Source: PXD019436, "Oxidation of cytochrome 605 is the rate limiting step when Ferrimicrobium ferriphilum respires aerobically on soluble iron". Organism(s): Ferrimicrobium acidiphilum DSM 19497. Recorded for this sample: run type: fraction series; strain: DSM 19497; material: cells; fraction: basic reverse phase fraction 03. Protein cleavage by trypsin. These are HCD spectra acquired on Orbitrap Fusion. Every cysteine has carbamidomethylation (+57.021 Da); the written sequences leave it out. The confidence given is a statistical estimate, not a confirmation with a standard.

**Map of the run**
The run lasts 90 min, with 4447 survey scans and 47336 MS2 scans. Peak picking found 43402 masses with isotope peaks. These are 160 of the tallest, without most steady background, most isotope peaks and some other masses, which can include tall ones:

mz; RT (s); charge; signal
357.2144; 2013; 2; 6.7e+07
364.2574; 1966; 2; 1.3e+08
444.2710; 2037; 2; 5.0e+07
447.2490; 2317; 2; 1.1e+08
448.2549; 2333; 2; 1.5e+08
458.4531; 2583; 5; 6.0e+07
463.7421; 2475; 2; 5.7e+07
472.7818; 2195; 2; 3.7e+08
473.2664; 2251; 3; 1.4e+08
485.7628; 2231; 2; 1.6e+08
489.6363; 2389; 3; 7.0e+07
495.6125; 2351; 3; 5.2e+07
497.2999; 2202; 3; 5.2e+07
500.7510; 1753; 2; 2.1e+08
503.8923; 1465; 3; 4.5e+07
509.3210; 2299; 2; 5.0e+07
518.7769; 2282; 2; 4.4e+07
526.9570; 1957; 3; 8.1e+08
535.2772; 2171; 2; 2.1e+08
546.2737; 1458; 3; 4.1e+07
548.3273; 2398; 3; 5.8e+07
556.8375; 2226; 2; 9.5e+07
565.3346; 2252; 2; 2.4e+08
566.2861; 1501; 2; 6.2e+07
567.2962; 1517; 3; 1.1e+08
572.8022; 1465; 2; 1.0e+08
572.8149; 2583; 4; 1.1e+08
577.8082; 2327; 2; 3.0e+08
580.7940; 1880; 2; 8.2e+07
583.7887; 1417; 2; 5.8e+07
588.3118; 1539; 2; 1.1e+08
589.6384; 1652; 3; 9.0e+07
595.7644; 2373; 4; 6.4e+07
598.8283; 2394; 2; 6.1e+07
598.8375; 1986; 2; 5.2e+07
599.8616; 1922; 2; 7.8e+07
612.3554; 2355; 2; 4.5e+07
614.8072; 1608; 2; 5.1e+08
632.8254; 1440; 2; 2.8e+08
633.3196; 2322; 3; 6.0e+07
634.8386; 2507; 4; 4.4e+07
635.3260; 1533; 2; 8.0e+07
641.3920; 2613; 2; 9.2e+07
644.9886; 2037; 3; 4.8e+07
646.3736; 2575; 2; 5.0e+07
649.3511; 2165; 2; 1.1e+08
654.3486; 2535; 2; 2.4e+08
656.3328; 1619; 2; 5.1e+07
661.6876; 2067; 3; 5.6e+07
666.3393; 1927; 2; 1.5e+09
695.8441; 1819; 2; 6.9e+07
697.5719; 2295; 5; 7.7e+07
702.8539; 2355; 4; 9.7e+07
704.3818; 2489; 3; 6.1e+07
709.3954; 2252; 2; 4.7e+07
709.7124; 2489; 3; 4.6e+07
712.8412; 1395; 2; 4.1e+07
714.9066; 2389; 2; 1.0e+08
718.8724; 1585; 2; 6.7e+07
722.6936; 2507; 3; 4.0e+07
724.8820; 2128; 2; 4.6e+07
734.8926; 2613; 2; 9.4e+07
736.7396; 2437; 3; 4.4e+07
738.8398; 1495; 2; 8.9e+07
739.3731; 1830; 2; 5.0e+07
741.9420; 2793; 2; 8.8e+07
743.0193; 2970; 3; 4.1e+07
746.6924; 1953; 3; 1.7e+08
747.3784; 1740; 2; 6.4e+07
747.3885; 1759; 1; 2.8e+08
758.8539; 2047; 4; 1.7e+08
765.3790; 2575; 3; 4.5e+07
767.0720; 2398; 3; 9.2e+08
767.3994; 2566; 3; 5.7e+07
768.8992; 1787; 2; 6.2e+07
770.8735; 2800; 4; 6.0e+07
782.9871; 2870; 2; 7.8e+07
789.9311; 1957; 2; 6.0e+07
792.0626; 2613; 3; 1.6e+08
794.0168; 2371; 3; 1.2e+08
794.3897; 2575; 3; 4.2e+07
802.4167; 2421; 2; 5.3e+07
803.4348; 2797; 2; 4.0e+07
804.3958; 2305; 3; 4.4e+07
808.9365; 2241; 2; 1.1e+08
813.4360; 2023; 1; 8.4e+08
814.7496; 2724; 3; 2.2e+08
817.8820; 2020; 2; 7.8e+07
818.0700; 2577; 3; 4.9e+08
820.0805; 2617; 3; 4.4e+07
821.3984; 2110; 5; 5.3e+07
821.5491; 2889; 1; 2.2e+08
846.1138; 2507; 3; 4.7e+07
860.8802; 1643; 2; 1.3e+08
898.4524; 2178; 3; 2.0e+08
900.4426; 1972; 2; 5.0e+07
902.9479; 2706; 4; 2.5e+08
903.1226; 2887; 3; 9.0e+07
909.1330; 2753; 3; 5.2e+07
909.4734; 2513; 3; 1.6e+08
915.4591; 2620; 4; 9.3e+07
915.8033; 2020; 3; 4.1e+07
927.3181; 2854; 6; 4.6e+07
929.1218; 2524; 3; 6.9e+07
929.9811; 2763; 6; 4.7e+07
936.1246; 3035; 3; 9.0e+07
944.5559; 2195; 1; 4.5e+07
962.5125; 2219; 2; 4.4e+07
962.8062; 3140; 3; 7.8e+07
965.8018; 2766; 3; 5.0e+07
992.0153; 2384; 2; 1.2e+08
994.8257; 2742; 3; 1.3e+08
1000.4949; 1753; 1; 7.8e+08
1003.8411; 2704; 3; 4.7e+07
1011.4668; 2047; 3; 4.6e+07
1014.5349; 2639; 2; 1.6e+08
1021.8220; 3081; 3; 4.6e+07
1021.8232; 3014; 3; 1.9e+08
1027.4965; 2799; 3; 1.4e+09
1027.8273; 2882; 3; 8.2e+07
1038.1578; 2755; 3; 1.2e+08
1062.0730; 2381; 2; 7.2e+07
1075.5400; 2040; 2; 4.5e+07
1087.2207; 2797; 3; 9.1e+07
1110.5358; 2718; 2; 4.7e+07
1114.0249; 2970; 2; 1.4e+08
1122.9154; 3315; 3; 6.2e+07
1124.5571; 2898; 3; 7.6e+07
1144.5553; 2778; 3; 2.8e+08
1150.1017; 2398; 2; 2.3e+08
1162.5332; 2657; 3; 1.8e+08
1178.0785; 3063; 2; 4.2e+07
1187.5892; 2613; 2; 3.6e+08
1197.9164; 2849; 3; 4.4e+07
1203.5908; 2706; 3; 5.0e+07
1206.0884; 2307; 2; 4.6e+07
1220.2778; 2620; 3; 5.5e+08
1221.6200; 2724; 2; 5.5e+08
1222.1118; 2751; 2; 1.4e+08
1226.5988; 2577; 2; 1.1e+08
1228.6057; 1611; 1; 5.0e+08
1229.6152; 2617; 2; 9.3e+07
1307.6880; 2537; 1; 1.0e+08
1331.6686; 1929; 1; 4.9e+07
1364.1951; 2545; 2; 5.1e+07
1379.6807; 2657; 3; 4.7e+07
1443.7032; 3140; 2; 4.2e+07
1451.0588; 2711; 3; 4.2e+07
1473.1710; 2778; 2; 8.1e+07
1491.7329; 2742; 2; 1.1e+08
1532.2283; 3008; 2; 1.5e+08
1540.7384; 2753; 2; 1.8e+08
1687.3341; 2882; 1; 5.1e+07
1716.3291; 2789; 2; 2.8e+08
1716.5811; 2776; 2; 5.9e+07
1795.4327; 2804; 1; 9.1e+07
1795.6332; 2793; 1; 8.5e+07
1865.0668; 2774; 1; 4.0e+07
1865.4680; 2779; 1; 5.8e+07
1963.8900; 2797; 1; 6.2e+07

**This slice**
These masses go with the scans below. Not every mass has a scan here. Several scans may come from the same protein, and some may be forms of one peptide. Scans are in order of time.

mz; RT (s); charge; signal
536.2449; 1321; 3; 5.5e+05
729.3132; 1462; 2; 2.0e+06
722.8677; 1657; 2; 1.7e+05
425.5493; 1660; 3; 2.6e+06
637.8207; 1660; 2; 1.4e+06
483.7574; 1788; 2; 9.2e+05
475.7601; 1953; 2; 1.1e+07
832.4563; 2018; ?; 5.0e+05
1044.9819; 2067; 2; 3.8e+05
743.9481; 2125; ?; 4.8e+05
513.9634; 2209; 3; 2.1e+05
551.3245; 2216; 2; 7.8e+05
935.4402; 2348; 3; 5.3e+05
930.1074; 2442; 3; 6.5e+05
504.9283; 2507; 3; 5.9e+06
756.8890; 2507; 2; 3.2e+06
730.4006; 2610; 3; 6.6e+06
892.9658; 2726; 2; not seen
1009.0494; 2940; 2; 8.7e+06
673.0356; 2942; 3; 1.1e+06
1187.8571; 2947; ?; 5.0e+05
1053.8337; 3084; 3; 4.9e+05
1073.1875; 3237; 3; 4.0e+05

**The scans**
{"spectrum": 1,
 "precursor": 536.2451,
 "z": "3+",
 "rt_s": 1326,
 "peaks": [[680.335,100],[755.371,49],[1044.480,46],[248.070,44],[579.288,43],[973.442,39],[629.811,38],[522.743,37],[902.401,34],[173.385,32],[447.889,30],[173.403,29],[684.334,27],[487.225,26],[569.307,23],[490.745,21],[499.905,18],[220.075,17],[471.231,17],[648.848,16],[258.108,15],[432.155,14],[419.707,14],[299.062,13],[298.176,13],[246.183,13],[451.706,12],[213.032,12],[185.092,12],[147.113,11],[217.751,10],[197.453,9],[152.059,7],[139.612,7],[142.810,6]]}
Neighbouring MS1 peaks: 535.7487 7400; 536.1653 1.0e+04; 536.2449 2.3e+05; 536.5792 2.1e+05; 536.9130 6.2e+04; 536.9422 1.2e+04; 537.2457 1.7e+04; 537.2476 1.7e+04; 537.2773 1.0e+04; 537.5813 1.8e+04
Ion assignments: 147.113: y_1, 246.183: y_2, 569.307: y_5, 684.334: y_6, 755.371: y_7, 902.401: y_8, 451.706: y_8^2, 973.442: y_9, 487.225: y_9^2, 1044.480: y_10, 522.743: y_10^2, 579.288: y_11^2, 629.811: y_12^2, 680.335: y_13^2, 248.070: b_2, 419.707: y_8-64^2, 490.745: y_10-64^2, 432.155: b_4-18, 220.075: a_2
Putative peptide: SCTTLAAM[Oxidation]ADGHEVK
Confidence: high
Source protein: Carbon monoxide dehydrogenase small chain (cutS, A0A0D8FW06)

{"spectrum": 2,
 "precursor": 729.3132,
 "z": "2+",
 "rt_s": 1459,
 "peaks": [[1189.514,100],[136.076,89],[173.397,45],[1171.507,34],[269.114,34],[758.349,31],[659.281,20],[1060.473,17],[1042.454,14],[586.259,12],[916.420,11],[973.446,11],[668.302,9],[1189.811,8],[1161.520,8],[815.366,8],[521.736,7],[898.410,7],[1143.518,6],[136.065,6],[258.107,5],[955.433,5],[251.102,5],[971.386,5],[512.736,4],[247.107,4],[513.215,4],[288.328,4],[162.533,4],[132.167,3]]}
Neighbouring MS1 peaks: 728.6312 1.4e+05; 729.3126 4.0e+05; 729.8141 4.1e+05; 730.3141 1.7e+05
Ion assignments: 269.114: y_2, 258.107: b_3, 659.281: b_6, 758.349: b_7, 815.366: b_8, 916.420: b_9, 973.446: b_10, 1060.473: b_11, 1189.514: b_12, 251.102: y_2-18, 898.410: b_9-18, 955.433: b_10-18, 1042.454: b_11-18, 521.736: b_11-18^2, 1171.507: b_12-18, 586.259: b_12-18^2, 1161.520: a_12, 136.076: immonium Y
Putative peptide: AGETYHVGTGSEYS
Confidence: high
Source protein: dTDP-glucose 4,6-dehydratase (rffG1, A0A0D8FY04)

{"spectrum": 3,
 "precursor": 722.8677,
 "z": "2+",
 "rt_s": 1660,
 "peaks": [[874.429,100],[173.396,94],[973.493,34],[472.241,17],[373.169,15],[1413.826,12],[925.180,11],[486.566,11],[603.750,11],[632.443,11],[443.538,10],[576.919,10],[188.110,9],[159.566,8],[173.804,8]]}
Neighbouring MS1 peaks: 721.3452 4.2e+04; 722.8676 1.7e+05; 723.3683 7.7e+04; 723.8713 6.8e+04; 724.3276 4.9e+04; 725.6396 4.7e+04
Ion assignments: 874.429: y_8, 973.493: y_9, 373.169: b_4, 472.241: b_5
Putative peptide: TAAEVVPVSSVDDR
Confidence: low
Source protein: Branched-chain-amino-acid aminotransferase (ilvE2, A0A0D8FYL4), if the peptide is right

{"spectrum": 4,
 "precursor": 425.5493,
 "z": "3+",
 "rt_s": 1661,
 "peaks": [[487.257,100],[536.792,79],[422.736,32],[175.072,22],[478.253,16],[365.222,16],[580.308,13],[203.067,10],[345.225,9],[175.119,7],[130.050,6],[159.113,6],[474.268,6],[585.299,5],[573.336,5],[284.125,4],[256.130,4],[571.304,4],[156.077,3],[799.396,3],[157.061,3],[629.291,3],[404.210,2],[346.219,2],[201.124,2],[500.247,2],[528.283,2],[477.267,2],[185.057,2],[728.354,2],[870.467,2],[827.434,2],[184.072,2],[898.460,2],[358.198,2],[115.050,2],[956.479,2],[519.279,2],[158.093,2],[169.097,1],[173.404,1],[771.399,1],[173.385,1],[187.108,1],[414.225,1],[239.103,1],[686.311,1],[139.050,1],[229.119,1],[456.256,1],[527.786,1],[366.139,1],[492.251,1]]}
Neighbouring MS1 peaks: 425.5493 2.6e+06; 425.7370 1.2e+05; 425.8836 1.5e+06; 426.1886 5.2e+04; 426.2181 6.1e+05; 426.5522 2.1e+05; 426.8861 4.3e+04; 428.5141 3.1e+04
Ion assignments: 175.119: y_1, 345.225: y_3, 474.268: y_4, 573.336: y_5, 365.222: y_6^2, 422.736: y_7^2, 487.257: y_8^2, 536.792: y_9^2, 358.198: y_9^3, 580.308: y_10^2, 203.067: b_2, 158.093: y_1-17, 456.256: y_4-18, 827.434: y_7-17, 414.225: y_7-17^2, 956.479: y_8-17, 478.253: y_8-18^2, 527.786: y_9-18^2, 528.283: y_9-17^2, 571.304: y_10-18^2, 185.057: b_2-18, 284.125: b_3-18, 175.072: a_2, 159.113: internal SV-28, 169.097: internal SV-18, 187.108: internal SV, 201.124: internal VE-28, 229.119: internal VE, 500.247: internal VEDR
Putative peptide: DSVEDRVEGLR
Confidence: high
Source protein: Putative transcriptional regulatory protein TcrX (tcrX, A0A0D8FY53)

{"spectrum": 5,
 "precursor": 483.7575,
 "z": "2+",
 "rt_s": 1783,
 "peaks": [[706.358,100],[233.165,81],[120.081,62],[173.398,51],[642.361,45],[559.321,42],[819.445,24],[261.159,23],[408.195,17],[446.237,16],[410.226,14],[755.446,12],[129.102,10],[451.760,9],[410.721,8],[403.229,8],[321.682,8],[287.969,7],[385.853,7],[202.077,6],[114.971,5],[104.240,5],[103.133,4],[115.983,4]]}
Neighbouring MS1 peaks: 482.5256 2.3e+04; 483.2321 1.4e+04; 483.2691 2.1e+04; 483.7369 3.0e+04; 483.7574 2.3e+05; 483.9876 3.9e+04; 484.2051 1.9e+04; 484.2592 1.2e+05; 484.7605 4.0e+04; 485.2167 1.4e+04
Ion assignments: 446.237: y_4, 559.321: y_5, 819.445: y_7, 410.226: y_7^2, 261.159: b_2, 408.195: b_3, 706.358: b_6, 129.102: y_1-18, 642.361: y_6-64, 755.446: y_7-64, 233.165: a_2, 451.760: precursor-64^2, 120.081: immonium F
Putative peptide: FLM[Oxidation]LNANK
Confidence: high
Source protein: Putative transcriptional regulatory protein TcrX (tcrX, A0A0D8FY53)

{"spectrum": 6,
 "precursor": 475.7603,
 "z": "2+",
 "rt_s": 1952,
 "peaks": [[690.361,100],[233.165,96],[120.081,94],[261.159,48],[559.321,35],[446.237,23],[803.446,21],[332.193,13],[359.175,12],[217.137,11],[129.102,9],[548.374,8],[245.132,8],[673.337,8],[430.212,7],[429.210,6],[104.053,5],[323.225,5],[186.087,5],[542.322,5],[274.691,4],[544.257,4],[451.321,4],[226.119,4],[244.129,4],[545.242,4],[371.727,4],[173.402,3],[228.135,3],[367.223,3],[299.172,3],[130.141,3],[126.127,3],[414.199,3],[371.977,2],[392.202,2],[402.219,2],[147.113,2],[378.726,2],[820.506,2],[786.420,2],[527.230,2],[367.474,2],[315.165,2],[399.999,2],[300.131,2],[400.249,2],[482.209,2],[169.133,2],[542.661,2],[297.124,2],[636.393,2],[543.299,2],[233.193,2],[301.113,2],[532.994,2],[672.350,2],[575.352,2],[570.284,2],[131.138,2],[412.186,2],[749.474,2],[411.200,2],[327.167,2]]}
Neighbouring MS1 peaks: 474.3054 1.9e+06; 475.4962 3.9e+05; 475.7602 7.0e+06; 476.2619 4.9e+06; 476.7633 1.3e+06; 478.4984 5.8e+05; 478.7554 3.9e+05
Compared with scan 5, this peptide measures about 15.99 Da lighter. The peaks in common include that scan's b_2, y_4 and y_5. Shifted by that mass: that scan's b_3 to 392.202, b_6 to 690.361, y_7 to 803.446.
Ion assignments: 147.113: y_1, 332.193: y_3, 446.237: y_4, 559.321: y_5, 803.446: y_7, 261.159: b_2, 392.202: b_3, 690.361: b_6, 129.102: y_1-18, 244.129: y_2-17, 315.165: y_3-17, 429.210: y_4-17, 786.420: y_7-17, 672.350: b_6-18, 673.337: b_6-17, 233.165: a_2, 186.087: internal NA, 217.137: internal LM-28, 228.135: internal LN, 245.132: internal LM, 299.172: internal LNA, 300.131: internal NAN, 359.175: internal MLN, 430.212: internal MLNA, 104.053: immonium M, 120.081: immonium F
Putative peptide: FLMLNANK
Confidence: high
Source protein: Putative transcriptional regulatory protein TcrX (tcrX, A0A0D8FY53)

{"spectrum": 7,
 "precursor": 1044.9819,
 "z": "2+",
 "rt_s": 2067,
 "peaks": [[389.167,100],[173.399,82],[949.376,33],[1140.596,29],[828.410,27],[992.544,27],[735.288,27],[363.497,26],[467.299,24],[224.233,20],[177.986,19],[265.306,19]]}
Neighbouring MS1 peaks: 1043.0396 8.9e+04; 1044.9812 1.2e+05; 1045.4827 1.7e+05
Ion assignments: 389.167: y_4, 949.376: y_10, 828.410: b_9, 1140.596: b_13
Putative peptide: LAAGASVEEAAAVADEGTSPSAD
Confidence: low
Source protein: Carbon monoxide dehydrogenase medium chain (cutM1, A0A0D8FX23), if the peptide is right

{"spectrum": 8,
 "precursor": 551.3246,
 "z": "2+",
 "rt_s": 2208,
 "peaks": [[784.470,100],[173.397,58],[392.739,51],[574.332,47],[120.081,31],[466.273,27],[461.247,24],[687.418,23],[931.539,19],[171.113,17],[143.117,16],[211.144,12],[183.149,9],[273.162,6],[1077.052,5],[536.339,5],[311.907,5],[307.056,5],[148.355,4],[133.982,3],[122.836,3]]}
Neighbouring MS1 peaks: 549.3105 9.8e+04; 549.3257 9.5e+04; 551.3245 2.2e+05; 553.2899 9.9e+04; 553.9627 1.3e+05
Ion assignments: 784.470: y_7, 392.739: y_7^2, 931.539: y_8, 466.273: y_8^2, 171.113: b_1, 143.117: a_1, 120.081: immonium F
Putative peptide: [Acetyl]-KFHTKTGLK
Confidence: medium
Source protein: Trehalose transport system permease protein SugB (sugB, A0A0D8FQW1), if the peptide is right

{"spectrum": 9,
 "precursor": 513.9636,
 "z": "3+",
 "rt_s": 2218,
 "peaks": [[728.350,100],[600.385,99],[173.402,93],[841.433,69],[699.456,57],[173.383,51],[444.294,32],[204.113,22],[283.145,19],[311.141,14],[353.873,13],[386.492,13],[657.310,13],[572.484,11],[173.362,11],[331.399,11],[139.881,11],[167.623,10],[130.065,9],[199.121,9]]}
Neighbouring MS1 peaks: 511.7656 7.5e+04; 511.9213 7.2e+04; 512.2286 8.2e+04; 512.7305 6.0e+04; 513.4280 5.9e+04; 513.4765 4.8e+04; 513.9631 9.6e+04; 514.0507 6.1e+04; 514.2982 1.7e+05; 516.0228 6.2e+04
Ion assignments: 444.294: y_4, 600.385: y_6, 699.456: y_7, 657.310: b_5, 728.350: b_6, 841.433: b_7
Putative peptide: RAQDWAIVGVVAVR
Confidence: fairly high
Source protein: Carbon monoxide dehydrogenase medium chain (cutM1, A0A0D8FX23)

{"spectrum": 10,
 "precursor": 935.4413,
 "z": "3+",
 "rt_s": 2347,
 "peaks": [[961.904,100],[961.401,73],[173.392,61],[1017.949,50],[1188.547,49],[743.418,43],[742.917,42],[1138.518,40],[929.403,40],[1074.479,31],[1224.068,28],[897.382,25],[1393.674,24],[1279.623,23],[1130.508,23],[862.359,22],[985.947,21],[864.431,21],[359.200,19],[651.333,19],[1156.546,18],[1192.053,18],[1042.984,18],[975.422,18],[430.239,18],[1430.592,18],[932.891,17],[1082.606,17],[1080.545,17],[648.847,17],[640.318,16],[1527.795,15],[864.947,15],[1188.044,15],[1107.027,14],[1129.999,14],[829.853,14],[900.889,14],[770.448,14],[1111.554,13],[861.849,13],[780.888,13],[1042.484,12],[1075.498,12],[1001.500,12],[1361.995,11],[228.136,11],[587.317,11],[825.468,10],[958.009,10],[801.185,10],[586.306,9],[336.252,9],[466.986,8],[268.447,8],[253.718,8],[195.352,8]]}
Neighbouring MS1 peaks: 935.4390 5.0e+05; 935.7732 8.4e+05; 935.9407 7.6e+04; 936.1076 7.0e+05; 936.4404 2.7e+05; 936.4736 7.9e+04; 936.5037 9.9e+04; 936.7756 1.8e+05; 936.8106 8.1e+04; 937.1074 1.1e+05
Ion assignments: 975.422: y_7, 861.849: y_13^2, 897.382: y_14^2, 932.891: y_15^2, 961.401: y_16^2, 1017.949: y_17^2, 1074.479: y_18^2, 1138.518: y_19^2, 1188.044: y_20^2, 359.200: b_4, 430.239: b_5, 770.448: b_8, 1082.606: b_12, 829.853: y_13-64^2, 900.889: y_15-64^2, 929.403: y_16-64^2, 985.947: y_17-64^2, 1042.484: y_18-64^2, 1129.999: y_19-17^2, 640.318: b_7-17, 862.359: y_13^2 M+1, 961.904: y_16^2 M+1, 1042.984: y_18-64^2 M+1, 1130.508: y_19-17^2 M+1
Putative peptide: ASSLAVQLLGAAGYM[Oxidation]QDHPTEM[Oxidation]YYR
Confidence: fairly high
Source protein: Acyl-CoA dehydrogenase (mmgC3, A0A0D8FUZ2)

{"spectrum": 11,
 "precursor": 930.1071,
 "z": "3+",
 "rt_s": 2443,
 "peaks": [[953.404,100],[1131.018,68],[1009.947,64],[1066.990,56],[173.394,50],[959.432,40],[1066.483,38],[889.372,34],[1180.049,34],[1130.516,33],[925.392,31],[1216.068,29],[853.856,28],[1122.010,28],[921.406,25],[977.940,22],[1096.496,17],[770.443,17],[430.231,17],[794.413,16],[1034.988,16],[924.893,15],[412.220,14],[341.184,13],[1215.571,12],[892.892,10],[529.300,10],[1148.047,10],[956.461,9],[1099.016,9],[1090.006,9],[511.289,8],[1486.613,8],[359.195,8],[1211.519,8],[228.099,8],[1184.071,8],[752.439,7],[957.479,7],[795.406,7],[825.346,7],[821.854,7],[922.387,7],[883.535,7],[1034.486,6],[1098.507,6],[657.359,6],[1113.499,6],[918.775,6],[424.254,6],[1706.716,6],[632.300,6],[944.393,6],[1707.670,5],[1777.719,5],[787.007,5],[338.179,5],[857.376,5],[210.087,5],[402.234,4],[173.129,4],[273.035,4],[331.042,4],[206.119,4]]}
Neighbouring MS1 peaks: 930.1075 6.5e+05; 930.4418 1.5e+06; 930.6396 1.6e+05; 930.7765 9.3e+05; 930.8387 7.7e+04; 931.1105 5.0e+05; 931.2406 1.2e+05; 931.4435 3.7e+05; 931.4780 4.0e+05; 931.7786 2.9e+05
Against scan 10, this peptide measures about 16.00 Da lighter. The peaks in common include scan 10's b_4, b_5 and b_8. Moved by the same mass, divided by the ion's charge: scan 10's y_7 to 959.432, y_13^2 to 853.856, y_14^2 to 889.372, y_15^2 to 924.893, y_16^2 to 953.404.
Ion assignments: 338.179: y_2, 959.432: y_7, 1096.496: y_8, 1211.519: y_9, 1486.613: y_11, 825.346: y_12^2, 1706.716: y_13, 853.856: y_13^2, 1777.719: y_14, 889.372: y_14^2, 924.893: y_15^2, 953.404: y_16^2, 1009.947: y_17^2, 1066.483: y_18^2, 1130.516: y_19^2, 1180.049: y_20^2, 1215.571: y_21^2, 359.195: b_4, 430.231: b_5, 529.300: b_6, 657.359: b_7, 770.443: b_8, 883.535: b_9, 821.854: y_13-64^2, 857.376: y_14-64^2, 892.892: y_15-64^2, 921.406: y_16-64^2, 944.393: y_16-18^2, 977.940: y_17-64^2, 1034.486: y_18-64^2, 1122.010: y_19-17^2, 1148.047: y_20-64^2, 228.099: b_3-18, 341.184: b_4-18, 412.220: b_5-18, 511.289: b_6-18, 752.439: b_8-18, 402.234: a_5, 925.392: y_15^2 M+1, 1066.990: y_18^2 M+1, 1131.018: y_19^2 M+1, 1216.068: y_21^2 M+1
Putative peptide: ASSLAVQLLGAAGYM[Oxidation]QDHPTEMYYR
Confidence: high
Source protein: Acyl-CoA dehydrogenase (mmgC3, A0A0D8FUZ2)

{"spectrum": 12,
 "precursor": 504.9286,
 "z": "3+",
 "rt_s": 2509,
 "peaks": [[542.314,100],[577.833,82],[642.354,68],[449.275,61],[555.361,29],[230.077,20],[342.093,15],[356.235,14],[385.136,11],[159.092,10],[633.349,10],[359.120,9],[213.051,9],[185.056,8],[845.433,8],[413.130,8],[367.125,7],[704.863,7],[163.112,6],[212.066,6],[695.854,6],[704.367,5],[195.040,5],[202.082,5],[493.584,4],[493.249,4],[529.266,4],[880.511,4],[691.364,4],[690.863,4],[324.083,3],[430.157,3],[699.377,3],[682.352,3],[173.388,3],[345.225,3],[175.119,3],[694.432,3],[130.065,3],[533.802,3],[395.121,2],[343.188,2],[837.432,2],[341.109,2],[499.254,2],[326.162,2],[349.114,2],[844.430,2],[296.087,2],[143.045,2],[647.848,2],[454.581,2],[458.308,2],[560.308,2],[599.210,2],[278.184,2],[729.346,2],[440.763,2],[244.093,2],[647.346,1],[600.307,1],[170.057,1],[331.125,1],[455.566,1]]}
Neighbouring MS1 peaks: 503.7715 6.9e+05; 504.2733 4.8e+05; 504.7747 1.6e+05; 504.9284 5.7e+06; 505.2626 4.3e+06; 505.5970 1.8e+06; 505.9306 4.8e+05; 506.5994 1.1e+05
Ion assignments: 175.119: y_1, 345.225: y_3, 458.308: y_4, 555.361: y_5, 278.184: y_5^2, 356.235: y_6^2, 449.275: y_7^2, 542.314: y_8^2, 577.833: y_9^2, 642.354: y_10^2, 699.377: y_11^2, 230.077: b_2, 359.120: b_3, 430.157: b_4, 694.432: y_6-17, 880.511: y_7-17, 440.763: y_7-17^2, 533.802: y_8-17^2, 633.349: y_10-18^2, 690.863: y_11-17^2, 212.066: b_2-18, 213.051: b_2-17, 341.109: b_3-18, 342.093: b_3-17, 413.130: b_4-17, 599.210: b_5-17, 202.082: a_2, 331.125: a_3, 499.254: precursor-17^3, 244.093: internal NE, 343.188: internal WR, 529.266: internal WWR, 600.307: internal AWWR, 159.092: immonium W, 691.364: y_11-17^2 M+1
Putative peptide: DNEAWWRPLLGR
Confidence: high
Source protein: dTDP-glucose 4,6-dehydratase (rffG1, A0A0D8FY04)

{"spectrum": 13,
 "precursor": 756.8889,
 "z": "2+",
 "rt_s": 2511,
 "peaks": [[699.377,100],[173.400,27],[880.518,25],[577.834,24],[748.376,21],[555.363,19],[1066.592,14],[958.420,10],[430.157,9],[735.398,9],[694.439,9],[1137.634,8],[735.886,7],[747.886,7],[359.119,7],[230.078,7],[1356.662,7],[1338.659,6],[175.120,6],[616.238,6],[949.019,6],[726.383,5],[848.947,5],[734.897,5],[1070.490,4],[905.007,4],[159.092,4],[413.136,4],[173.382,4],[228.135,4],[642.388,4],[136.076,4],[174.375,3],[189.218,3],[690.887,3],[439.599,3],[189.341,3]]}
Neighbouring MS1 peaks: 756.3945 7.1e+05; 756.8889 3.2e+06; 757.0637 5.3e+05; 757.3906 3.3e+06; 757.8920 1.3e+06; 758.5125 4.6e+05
The same neutral mass as scan 12, in a different charge state and at about the same time. The peaks in common include scan 12's b_2, b_3, b_4, y_1, y_5, y_9^2 and y_11^2.
Ion assignments: 175.120: y_1, 555.363: y_5, 577.834: y_9^2, 699.377: y_11^2, 230.078: b_2, 359.119: b_3, 430.157: b_4, 616.238: b_5, 958.420: b_7, 1338.659: b_11, 694.439: y_6-17, 880.518: y_7-17, 1066.592: y_8-17, 1137.634: y_9-17, 413.136: b_4-17, 747.886: precursor-18^2, 748.376: precursor-17^2, 159.092: immonium W
Putative peptide: DNEAWWRPLLGR
Confidence: high
Source protein: dTDP-glucose 4,6-dehydratase (rffG1, A0A0D8FY04)

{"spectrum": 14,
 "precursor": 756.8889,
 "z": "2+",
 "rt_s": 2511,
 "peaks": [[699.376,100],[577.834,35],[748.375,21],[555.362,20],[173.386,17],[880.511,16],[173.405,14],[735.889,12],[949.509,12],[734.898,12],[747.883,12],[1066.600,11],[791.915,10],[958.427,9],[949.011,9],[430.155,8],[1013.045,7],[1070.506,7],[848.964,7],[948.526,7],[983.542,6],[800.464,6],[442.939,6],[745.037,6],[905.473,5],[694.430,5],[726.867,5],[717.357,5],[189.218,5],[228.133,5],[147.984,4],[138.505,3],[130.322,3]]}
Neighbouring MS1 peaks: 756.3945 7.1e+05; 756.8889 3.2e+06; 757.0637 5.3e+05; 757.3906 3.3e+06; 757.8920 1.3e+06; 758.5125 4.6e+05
Same precursor as scan 13 and at about the same time. Shared peaks include scan 13's b_4, y_5, y_9^2 and y_11^2.
Ion assignments: 555.362: y_5, 577.834: y_9^2, 699.376: y_11^2, 430.155: b_4, 880.511: y_7-17, 1066.600: y_8-17, 747.883: precursor-18^2, 748.375: precursor-17^2
Putative peptide: DNEAWWRPLLGR
Confidence: fairly high
Source protein: dTDP-glucose 4,6-dehydratase (rffG1, A0A0D8FY04)

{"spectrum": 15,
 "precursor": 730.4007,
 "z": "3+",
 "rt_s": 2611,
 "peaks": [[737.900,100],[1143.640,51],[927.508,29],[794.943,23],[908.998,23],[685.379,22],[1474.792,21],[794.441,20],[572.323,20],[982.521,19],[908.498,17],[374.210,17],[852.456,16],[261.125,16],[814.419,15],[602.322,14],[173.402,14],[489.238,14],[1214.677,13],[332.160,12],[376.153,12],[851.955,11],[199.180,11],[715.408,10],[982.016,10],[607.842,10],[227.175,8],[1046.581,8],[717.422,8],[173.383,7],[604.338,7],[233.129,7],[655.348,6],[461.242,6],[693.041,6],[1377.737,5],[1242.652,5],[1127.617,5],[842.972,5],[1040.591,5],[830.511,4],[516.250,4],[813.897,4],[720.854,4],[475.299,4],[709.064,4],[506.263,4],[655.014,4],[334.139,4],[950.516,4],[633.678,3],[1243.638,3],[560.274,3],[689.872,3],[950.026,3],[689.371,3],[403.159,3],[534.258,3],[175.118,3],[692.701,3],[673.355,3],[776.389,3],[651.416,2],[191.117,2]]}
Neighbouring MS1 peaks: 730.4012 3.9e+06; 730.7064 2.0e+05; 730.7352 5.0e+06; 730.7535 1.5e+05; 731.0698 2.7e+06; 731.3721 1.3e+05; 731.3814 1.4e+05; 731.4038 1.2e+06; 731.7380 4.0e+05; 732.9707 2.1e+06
Ion assignments: 175.118: y_1, 475.299: y_4, 604.338: y_5, 717.422: y_6, 830.511: y_7, 1046.581: y_9, 1143.640: y_10, 572.323: y_10^2, 1214.677: y_11, 607.842: y_11^2, 1377.737: y_12, 689.371: y_12^2, 1474.792: y_13, 737.900: y_13^2, 794.441: y_14^2, 851.955: y_15^2, 908.498: y_16^2, 982.016: y_17^2, 655.014: y_17^3, 227.175: b_2, 374.210: b_3, 602.322: b_5, 715.408: b_6, 199.180: a_2, 261.125: internal LM[Oxidation], 332.160: internal PYA, 376.153: internal M[Oxidation]LD, 489.238: internal LM[Oxidation]LD, 655.348: y_17^3 M+1, 689.872: y_12^2 M+1, 794.943: y_14^2 M+1, 852.456: y_15^2 M+1, 908.998: y_16^2 M+1, 982.521: y_17^2 M+1
Putative peptide: ILM[Oxidation]LDIPYAPSELIEATKR
Confidence: high
Source protein: Branched-chain-amino-acid aminotransferase (ilvE2, A0A0D8FYL4)

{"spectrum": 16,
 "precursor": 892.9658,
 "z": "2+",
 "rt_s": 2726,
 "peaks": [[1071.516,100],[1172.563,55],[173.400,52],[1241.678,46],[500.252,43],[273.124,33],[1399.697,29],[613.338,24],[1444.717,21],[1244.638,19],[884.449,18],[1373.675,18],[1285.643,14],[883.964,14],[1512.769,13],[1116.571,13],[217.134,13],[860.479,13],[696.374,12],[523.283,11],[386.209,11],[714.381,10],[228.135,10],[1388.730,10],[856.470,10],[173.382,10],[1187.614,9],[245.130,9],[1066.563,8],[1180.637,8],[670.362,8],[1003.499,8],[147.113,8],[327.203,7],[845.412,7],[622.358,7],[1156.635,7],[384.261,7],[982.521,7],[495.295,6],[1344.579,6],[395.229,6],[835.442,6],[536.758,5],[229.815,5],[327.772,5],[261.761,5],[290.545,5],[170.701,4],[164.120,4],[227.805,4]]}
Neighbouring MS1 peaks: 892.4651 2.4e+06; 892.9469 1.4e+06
Ion assignments: 147.113: y_1, 523.283: y_4, 622.358: y_5, 856.470: y_7, 1003.499: y_8, 1116.571: y_9, 1187.614: y_10, 1244.638: y_11, 1373.675: y_12, 1444.717: y_13, 228.135: b_3, 1180.637: y_11-64, 883.964: precursor-18^2, 884.449: precursor-17^2
Putative peptide: GLGLAEGALM[Oxidation]YAVNYVK
Confidence: high
Source protein: Acyl-CoA dehydrogenase (mmgC3, A0A0D8FUZ2)

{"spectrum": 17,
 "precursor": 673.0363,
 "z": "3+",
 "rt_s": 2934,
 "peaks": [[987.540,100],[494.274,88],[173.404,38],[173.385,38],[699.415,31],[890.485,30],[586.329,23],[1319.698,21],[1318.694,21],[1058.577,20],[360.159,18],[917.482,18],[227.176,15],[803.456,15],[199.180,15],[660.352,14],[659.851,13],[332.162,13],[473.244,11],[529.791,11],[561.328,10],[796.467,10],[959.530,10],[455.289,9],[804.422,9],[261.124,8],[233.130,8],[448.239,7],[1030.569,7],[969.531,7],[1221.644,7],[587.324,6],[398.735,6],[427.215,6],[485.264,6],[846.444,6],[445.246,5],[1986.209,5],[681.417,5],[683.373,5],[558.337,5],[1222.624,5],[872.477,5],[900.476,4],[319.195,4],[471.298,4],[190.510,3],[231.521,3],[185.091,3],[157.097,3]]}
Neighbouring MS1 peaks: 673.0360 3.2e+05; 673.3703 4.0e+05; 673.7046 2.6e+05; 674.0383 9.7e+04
Ion assignments: 448.239: y_4, 561.328: y_5, 803.456: y_7, 890.485: y_8, 987.540: y_9, 494.274: y_9^2, 1058.577: y_10, 529.791: y_10^2, 1221.644: y_11, 1318.694: y_12, 659.851: y_12^2, 227.176: b_2, 471.298: b_4, 586.329: b_5, 699.415: b_6, 796.467: b_7, 959.530: b_8, 1030.569: b_9, 872.477: y_8-18, 969.531: y_9-18, 485.264: y_9-18^2, 199.180: a_2, 558.337: a_5, 233.130: internal PY-28, 261.124: internal PY, 332.162: internal PYA, 360.159: internal MLD, 445.246: internal IPYA, 473.244: internal LMLD, 660.352: y_12^2 M+1, 1319.698: y_12 M+1
Putative peptide: ILMLDIPYAPSELIEATK
Confidence: high
Source protein: Branched-chain-amino-acid aminotransferase (ilvE2, A0A0D8FYL4)

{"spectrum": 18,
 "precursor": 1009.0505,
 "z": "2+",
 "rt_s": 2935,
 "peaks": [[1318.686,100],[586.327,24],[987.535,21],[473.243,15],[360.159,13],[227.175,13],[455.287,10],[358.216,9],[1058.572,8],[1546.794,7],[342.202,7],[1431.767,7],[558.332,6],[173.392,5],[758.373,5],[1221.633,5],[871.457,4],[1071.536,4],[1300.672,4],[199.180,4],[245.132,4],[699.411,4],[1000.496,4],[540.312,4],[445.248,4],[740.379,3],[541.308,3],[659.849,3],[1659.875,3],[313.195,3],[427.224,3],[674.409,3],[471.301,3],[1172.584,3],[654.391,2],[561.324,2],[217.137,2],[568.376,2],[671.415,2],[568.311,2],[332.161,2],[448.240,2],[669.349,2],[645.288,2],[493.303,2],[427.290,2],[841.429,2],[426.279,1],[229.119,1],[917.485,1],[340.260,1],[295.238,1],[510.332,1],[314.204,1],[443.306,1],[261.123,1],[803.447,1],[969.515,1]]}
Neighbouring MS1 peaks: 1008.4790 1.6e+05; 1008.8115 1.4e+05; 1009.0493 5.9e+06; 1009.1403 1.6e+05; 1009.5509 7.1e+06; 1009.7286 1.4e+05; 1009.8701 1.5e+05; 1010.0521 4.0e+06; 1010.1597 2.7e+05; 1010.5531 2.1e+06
Same neutral mass as scan 17, in a different charge state and at about the same time. Shared peaks include that scan's y_4, y_5, y_7, y_9, y_10, y_11, y_12 and y_12^2.
Ion assignments: 448.240: y_4, 561.324: y_5, 674.409: y_6, 803.447: y_7, 987.535: y_9, 1058.572: y_10, 1221.633: y_11, 1318.686: y_12, 659.849: y_12^2, 1431.767: y_13, 1546.794: y_14, 1659.875: y_15, 227.175: b_2, 358.216: b_3, 471.301: b_4, 586.327: b_5, 699.411: b_6, 969.515: y_9-18, 1300.672: y_12-18, 568.311: b_5-18, 199.180: a_2, 443.306: a_4, 558.332: a_5, 671.415: a_6, 217.137: internal LM-28, 229.119: internal LD, 245.132: internal LM, 261.123: internal PY, 332.161: internal PYA, 342.202: internal LDI, 360.159: internal MLD, 445.248: internal IPYA, 473.243: internal LMLD, 645.288: internal PYAPSE, 669.349: internal PSELIE
Putative peptide: ILMLDIPYAPSELIEATK
Confidence: high
Source protein: Branched-chain-amino-acid aminotransferase (ilvE2, A0A0D8FYL4)

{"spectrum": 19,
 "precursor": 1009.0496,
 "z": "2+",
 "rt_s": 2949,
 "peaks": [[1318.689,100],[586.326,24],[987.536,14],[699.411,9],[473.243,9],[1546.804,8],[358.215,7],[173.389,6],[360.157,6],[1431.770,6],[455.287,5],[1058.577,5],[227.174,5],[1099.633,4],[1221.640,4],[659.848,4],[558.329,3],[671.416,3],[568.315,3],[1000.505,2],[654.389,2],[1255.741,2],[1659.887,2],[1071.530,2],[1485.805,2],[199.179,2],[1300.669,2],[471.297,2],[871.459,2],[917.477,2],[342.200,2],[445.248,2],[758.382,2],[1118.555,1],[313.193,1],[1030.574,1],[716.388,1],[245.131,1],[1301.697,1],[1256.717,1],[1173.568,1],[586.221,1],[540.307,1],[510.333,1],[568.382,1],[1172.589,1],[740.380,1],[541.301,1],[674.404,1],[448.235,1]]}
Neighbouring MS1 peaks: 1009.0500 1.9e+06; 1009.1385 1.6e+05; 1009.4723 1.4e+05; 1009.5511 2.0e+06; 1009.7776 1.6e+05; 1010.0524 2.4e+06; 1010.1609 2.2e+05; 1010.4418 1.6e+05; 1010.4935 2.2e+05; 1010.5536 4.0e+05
The same precursor as scan 18 and at about the same time. The peaks in common include scan 18's y_9, y_10, y_11, y_12, y_12^2, y_13, y_14 and y_15.
Ion assignments: 448.235: y_4, 674.404: y_6, 987.536: y_9, 1058.577: y_10, 1221.640: y_11, 1318.689: y_12, 659.848: y_12^2, 1431.770: y_13, 716.388: y_13^2, 1546.804: y_14, 1659.887: y_15, 227.174: b_2, 358.215: b_3, 471.297: b_4, 586.326: b_5, 699.411: b_6, 1030.574: b_9, 1300.669: y_12-18, 568.315: b_5-18, 199.179: a_2, 558.329: a_5, 671.416: a_6, 245.131: internal LM, 342.200: internal LDI, 360.157: internal MLD, 445.248: internal IPYA, 473.243: internal LMLD, 540.307: internal PSELI
Putative peptide: ILMLDIPYAPSELIEATK
Confidence: high
Source protein: Branched-chain-amino-acid aminotransferase (ilvE2, A0A0D8FYL4)

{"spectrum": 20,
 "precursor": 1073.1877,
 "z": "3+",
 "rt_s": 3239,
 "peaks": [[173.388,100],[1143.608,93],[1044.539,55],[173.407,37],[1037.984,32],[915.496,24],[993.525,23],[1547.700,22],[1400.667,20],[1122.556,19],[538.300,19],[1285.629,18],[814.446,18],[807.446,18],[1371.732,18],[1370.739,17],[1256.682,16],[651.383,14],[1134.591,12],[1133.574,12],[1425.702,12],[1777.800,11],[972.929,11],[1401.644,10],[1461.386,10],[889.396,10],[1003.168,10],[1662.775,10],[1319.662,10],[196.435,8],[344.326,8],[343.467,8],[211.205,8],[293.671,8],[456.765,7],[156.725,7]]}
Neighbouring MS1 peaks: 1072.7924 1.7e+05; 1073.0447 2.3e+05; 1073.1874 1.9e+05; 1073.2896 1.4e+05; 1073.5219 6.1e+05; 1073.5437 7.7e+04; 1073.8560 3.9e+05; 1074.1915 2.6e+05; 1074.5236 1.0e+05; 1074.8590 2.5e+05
Ion assignments: 538.300: y_4, 651.383: y_5, 814.446: y_6, 915.496: y_7, 1044.539: y_8, 1143.608: y_9, 1256.682: y_10, 1370.739: y_11, 807.446: b_7, 993.525: b_8, 1122.556: b_9, 1285.629: b_10, 1400.667: b_11, 1547.700: b_12, 1037.984: b_18^2, 972.929: b_17-17^2, 1371.732: y_11 M+1
Putative peptide: TQILDHVWEYDFGGDANIVETYISYLR
Confidence: high
Source protein: Putative transcriptional regulatory protein TcrX (tcrX, A0A0D8FY53)

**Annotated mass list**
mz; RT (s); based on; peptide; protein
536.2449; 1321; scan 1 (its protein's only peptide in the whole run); SCTTLAAM[Oxidation]ADGHEVK; cutS (rests on one peptide)
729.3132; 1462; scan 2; AGETYHVGTGSEYS; rffG1
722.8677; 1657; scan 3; TAAEVVPVSSVDDR (uncertain); ilvE2, if the peptide is right
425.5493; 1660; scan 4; DSVEDRVEGLR; tcrX
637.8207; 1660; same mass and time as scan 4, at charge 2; DSVEDRVEGLR; tcrX
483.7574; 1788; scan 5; FLM[Oxidation]LNANK; tcrX
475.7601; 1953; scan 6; FLMLNANK; tcrX
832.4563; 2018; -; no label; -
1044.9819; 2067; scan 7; LAAGASVEEAAAVADEGTSPSAD (uncertain); cutM1, if the peptide is right
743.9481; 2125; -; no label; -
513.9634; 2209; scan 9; RAQDWAIVGVVAVR; cutM1
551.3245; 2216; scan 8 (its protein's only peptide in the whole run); [Acetyl]-KFHTKTGLK (uncertain); sugB, if the peptide is right (rests on one peptide)
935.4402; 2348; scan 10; ASSLAVQLLGAAGYM[Oxidation]QDHPTEM[Oxidation]YYR; mmgC3
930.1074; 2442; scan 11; ASSLAVQLLGAAGYM[Oxidation]QDHPTEMYYR; mmgC3
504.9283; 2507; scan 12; DNEAWWRPLLGR; rffG1
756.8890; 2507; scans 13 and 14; DNEAWWRPLLGR; rffG1
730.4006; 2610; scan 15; ILM[Oxidation]LDIPYAPSELIEATKR; ilvE2
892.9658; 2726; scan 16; GLGLAEGALM[Oxidation]YAVNYVK; mmgC3
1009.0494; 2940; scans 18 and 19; ILMLDIPYAPSELIEATK; ilvE2
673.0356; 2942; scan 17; ILMLDIPYAPSELIEATK; ilvE2
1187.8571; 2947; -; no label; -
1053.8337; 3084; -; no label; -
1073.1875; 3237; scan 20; TQILDHVWEYDFGGDANIVETYISYLR; tcrX

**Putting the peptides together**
- Scans 2, 12, 13 and 14: 2 peptides of dTDP-glucose 4,6-dehydratase (rffG1, A0A0D8FY04). These scans cover residues 236-249 and 313-324 of its 337 residues.
- Scans 4, 5, 6 and 20: 3 peptides of Putative transcriptional regulatory protein TcrX (tcrX, A0A0D8FY53). These scans cover residues 93-103, 173-180 and 185-211 of its 240 residues.
- Scans 10, 11 and 16: 2 peptides of Acyl-CoA dehydrogenase (mmgC3, A0A0D8FUZ2). These scans cover residues 253-269 and 336-360 of its 391 residues.
- Scans 15, 17, 18 and 19: 2 peptides of Branched-chain-amino-acid aminotransferase (ilvE2, A0A0D8FYL4). These scans cover residues 67-85 of its 308 residues. Scan 3 may belong here too.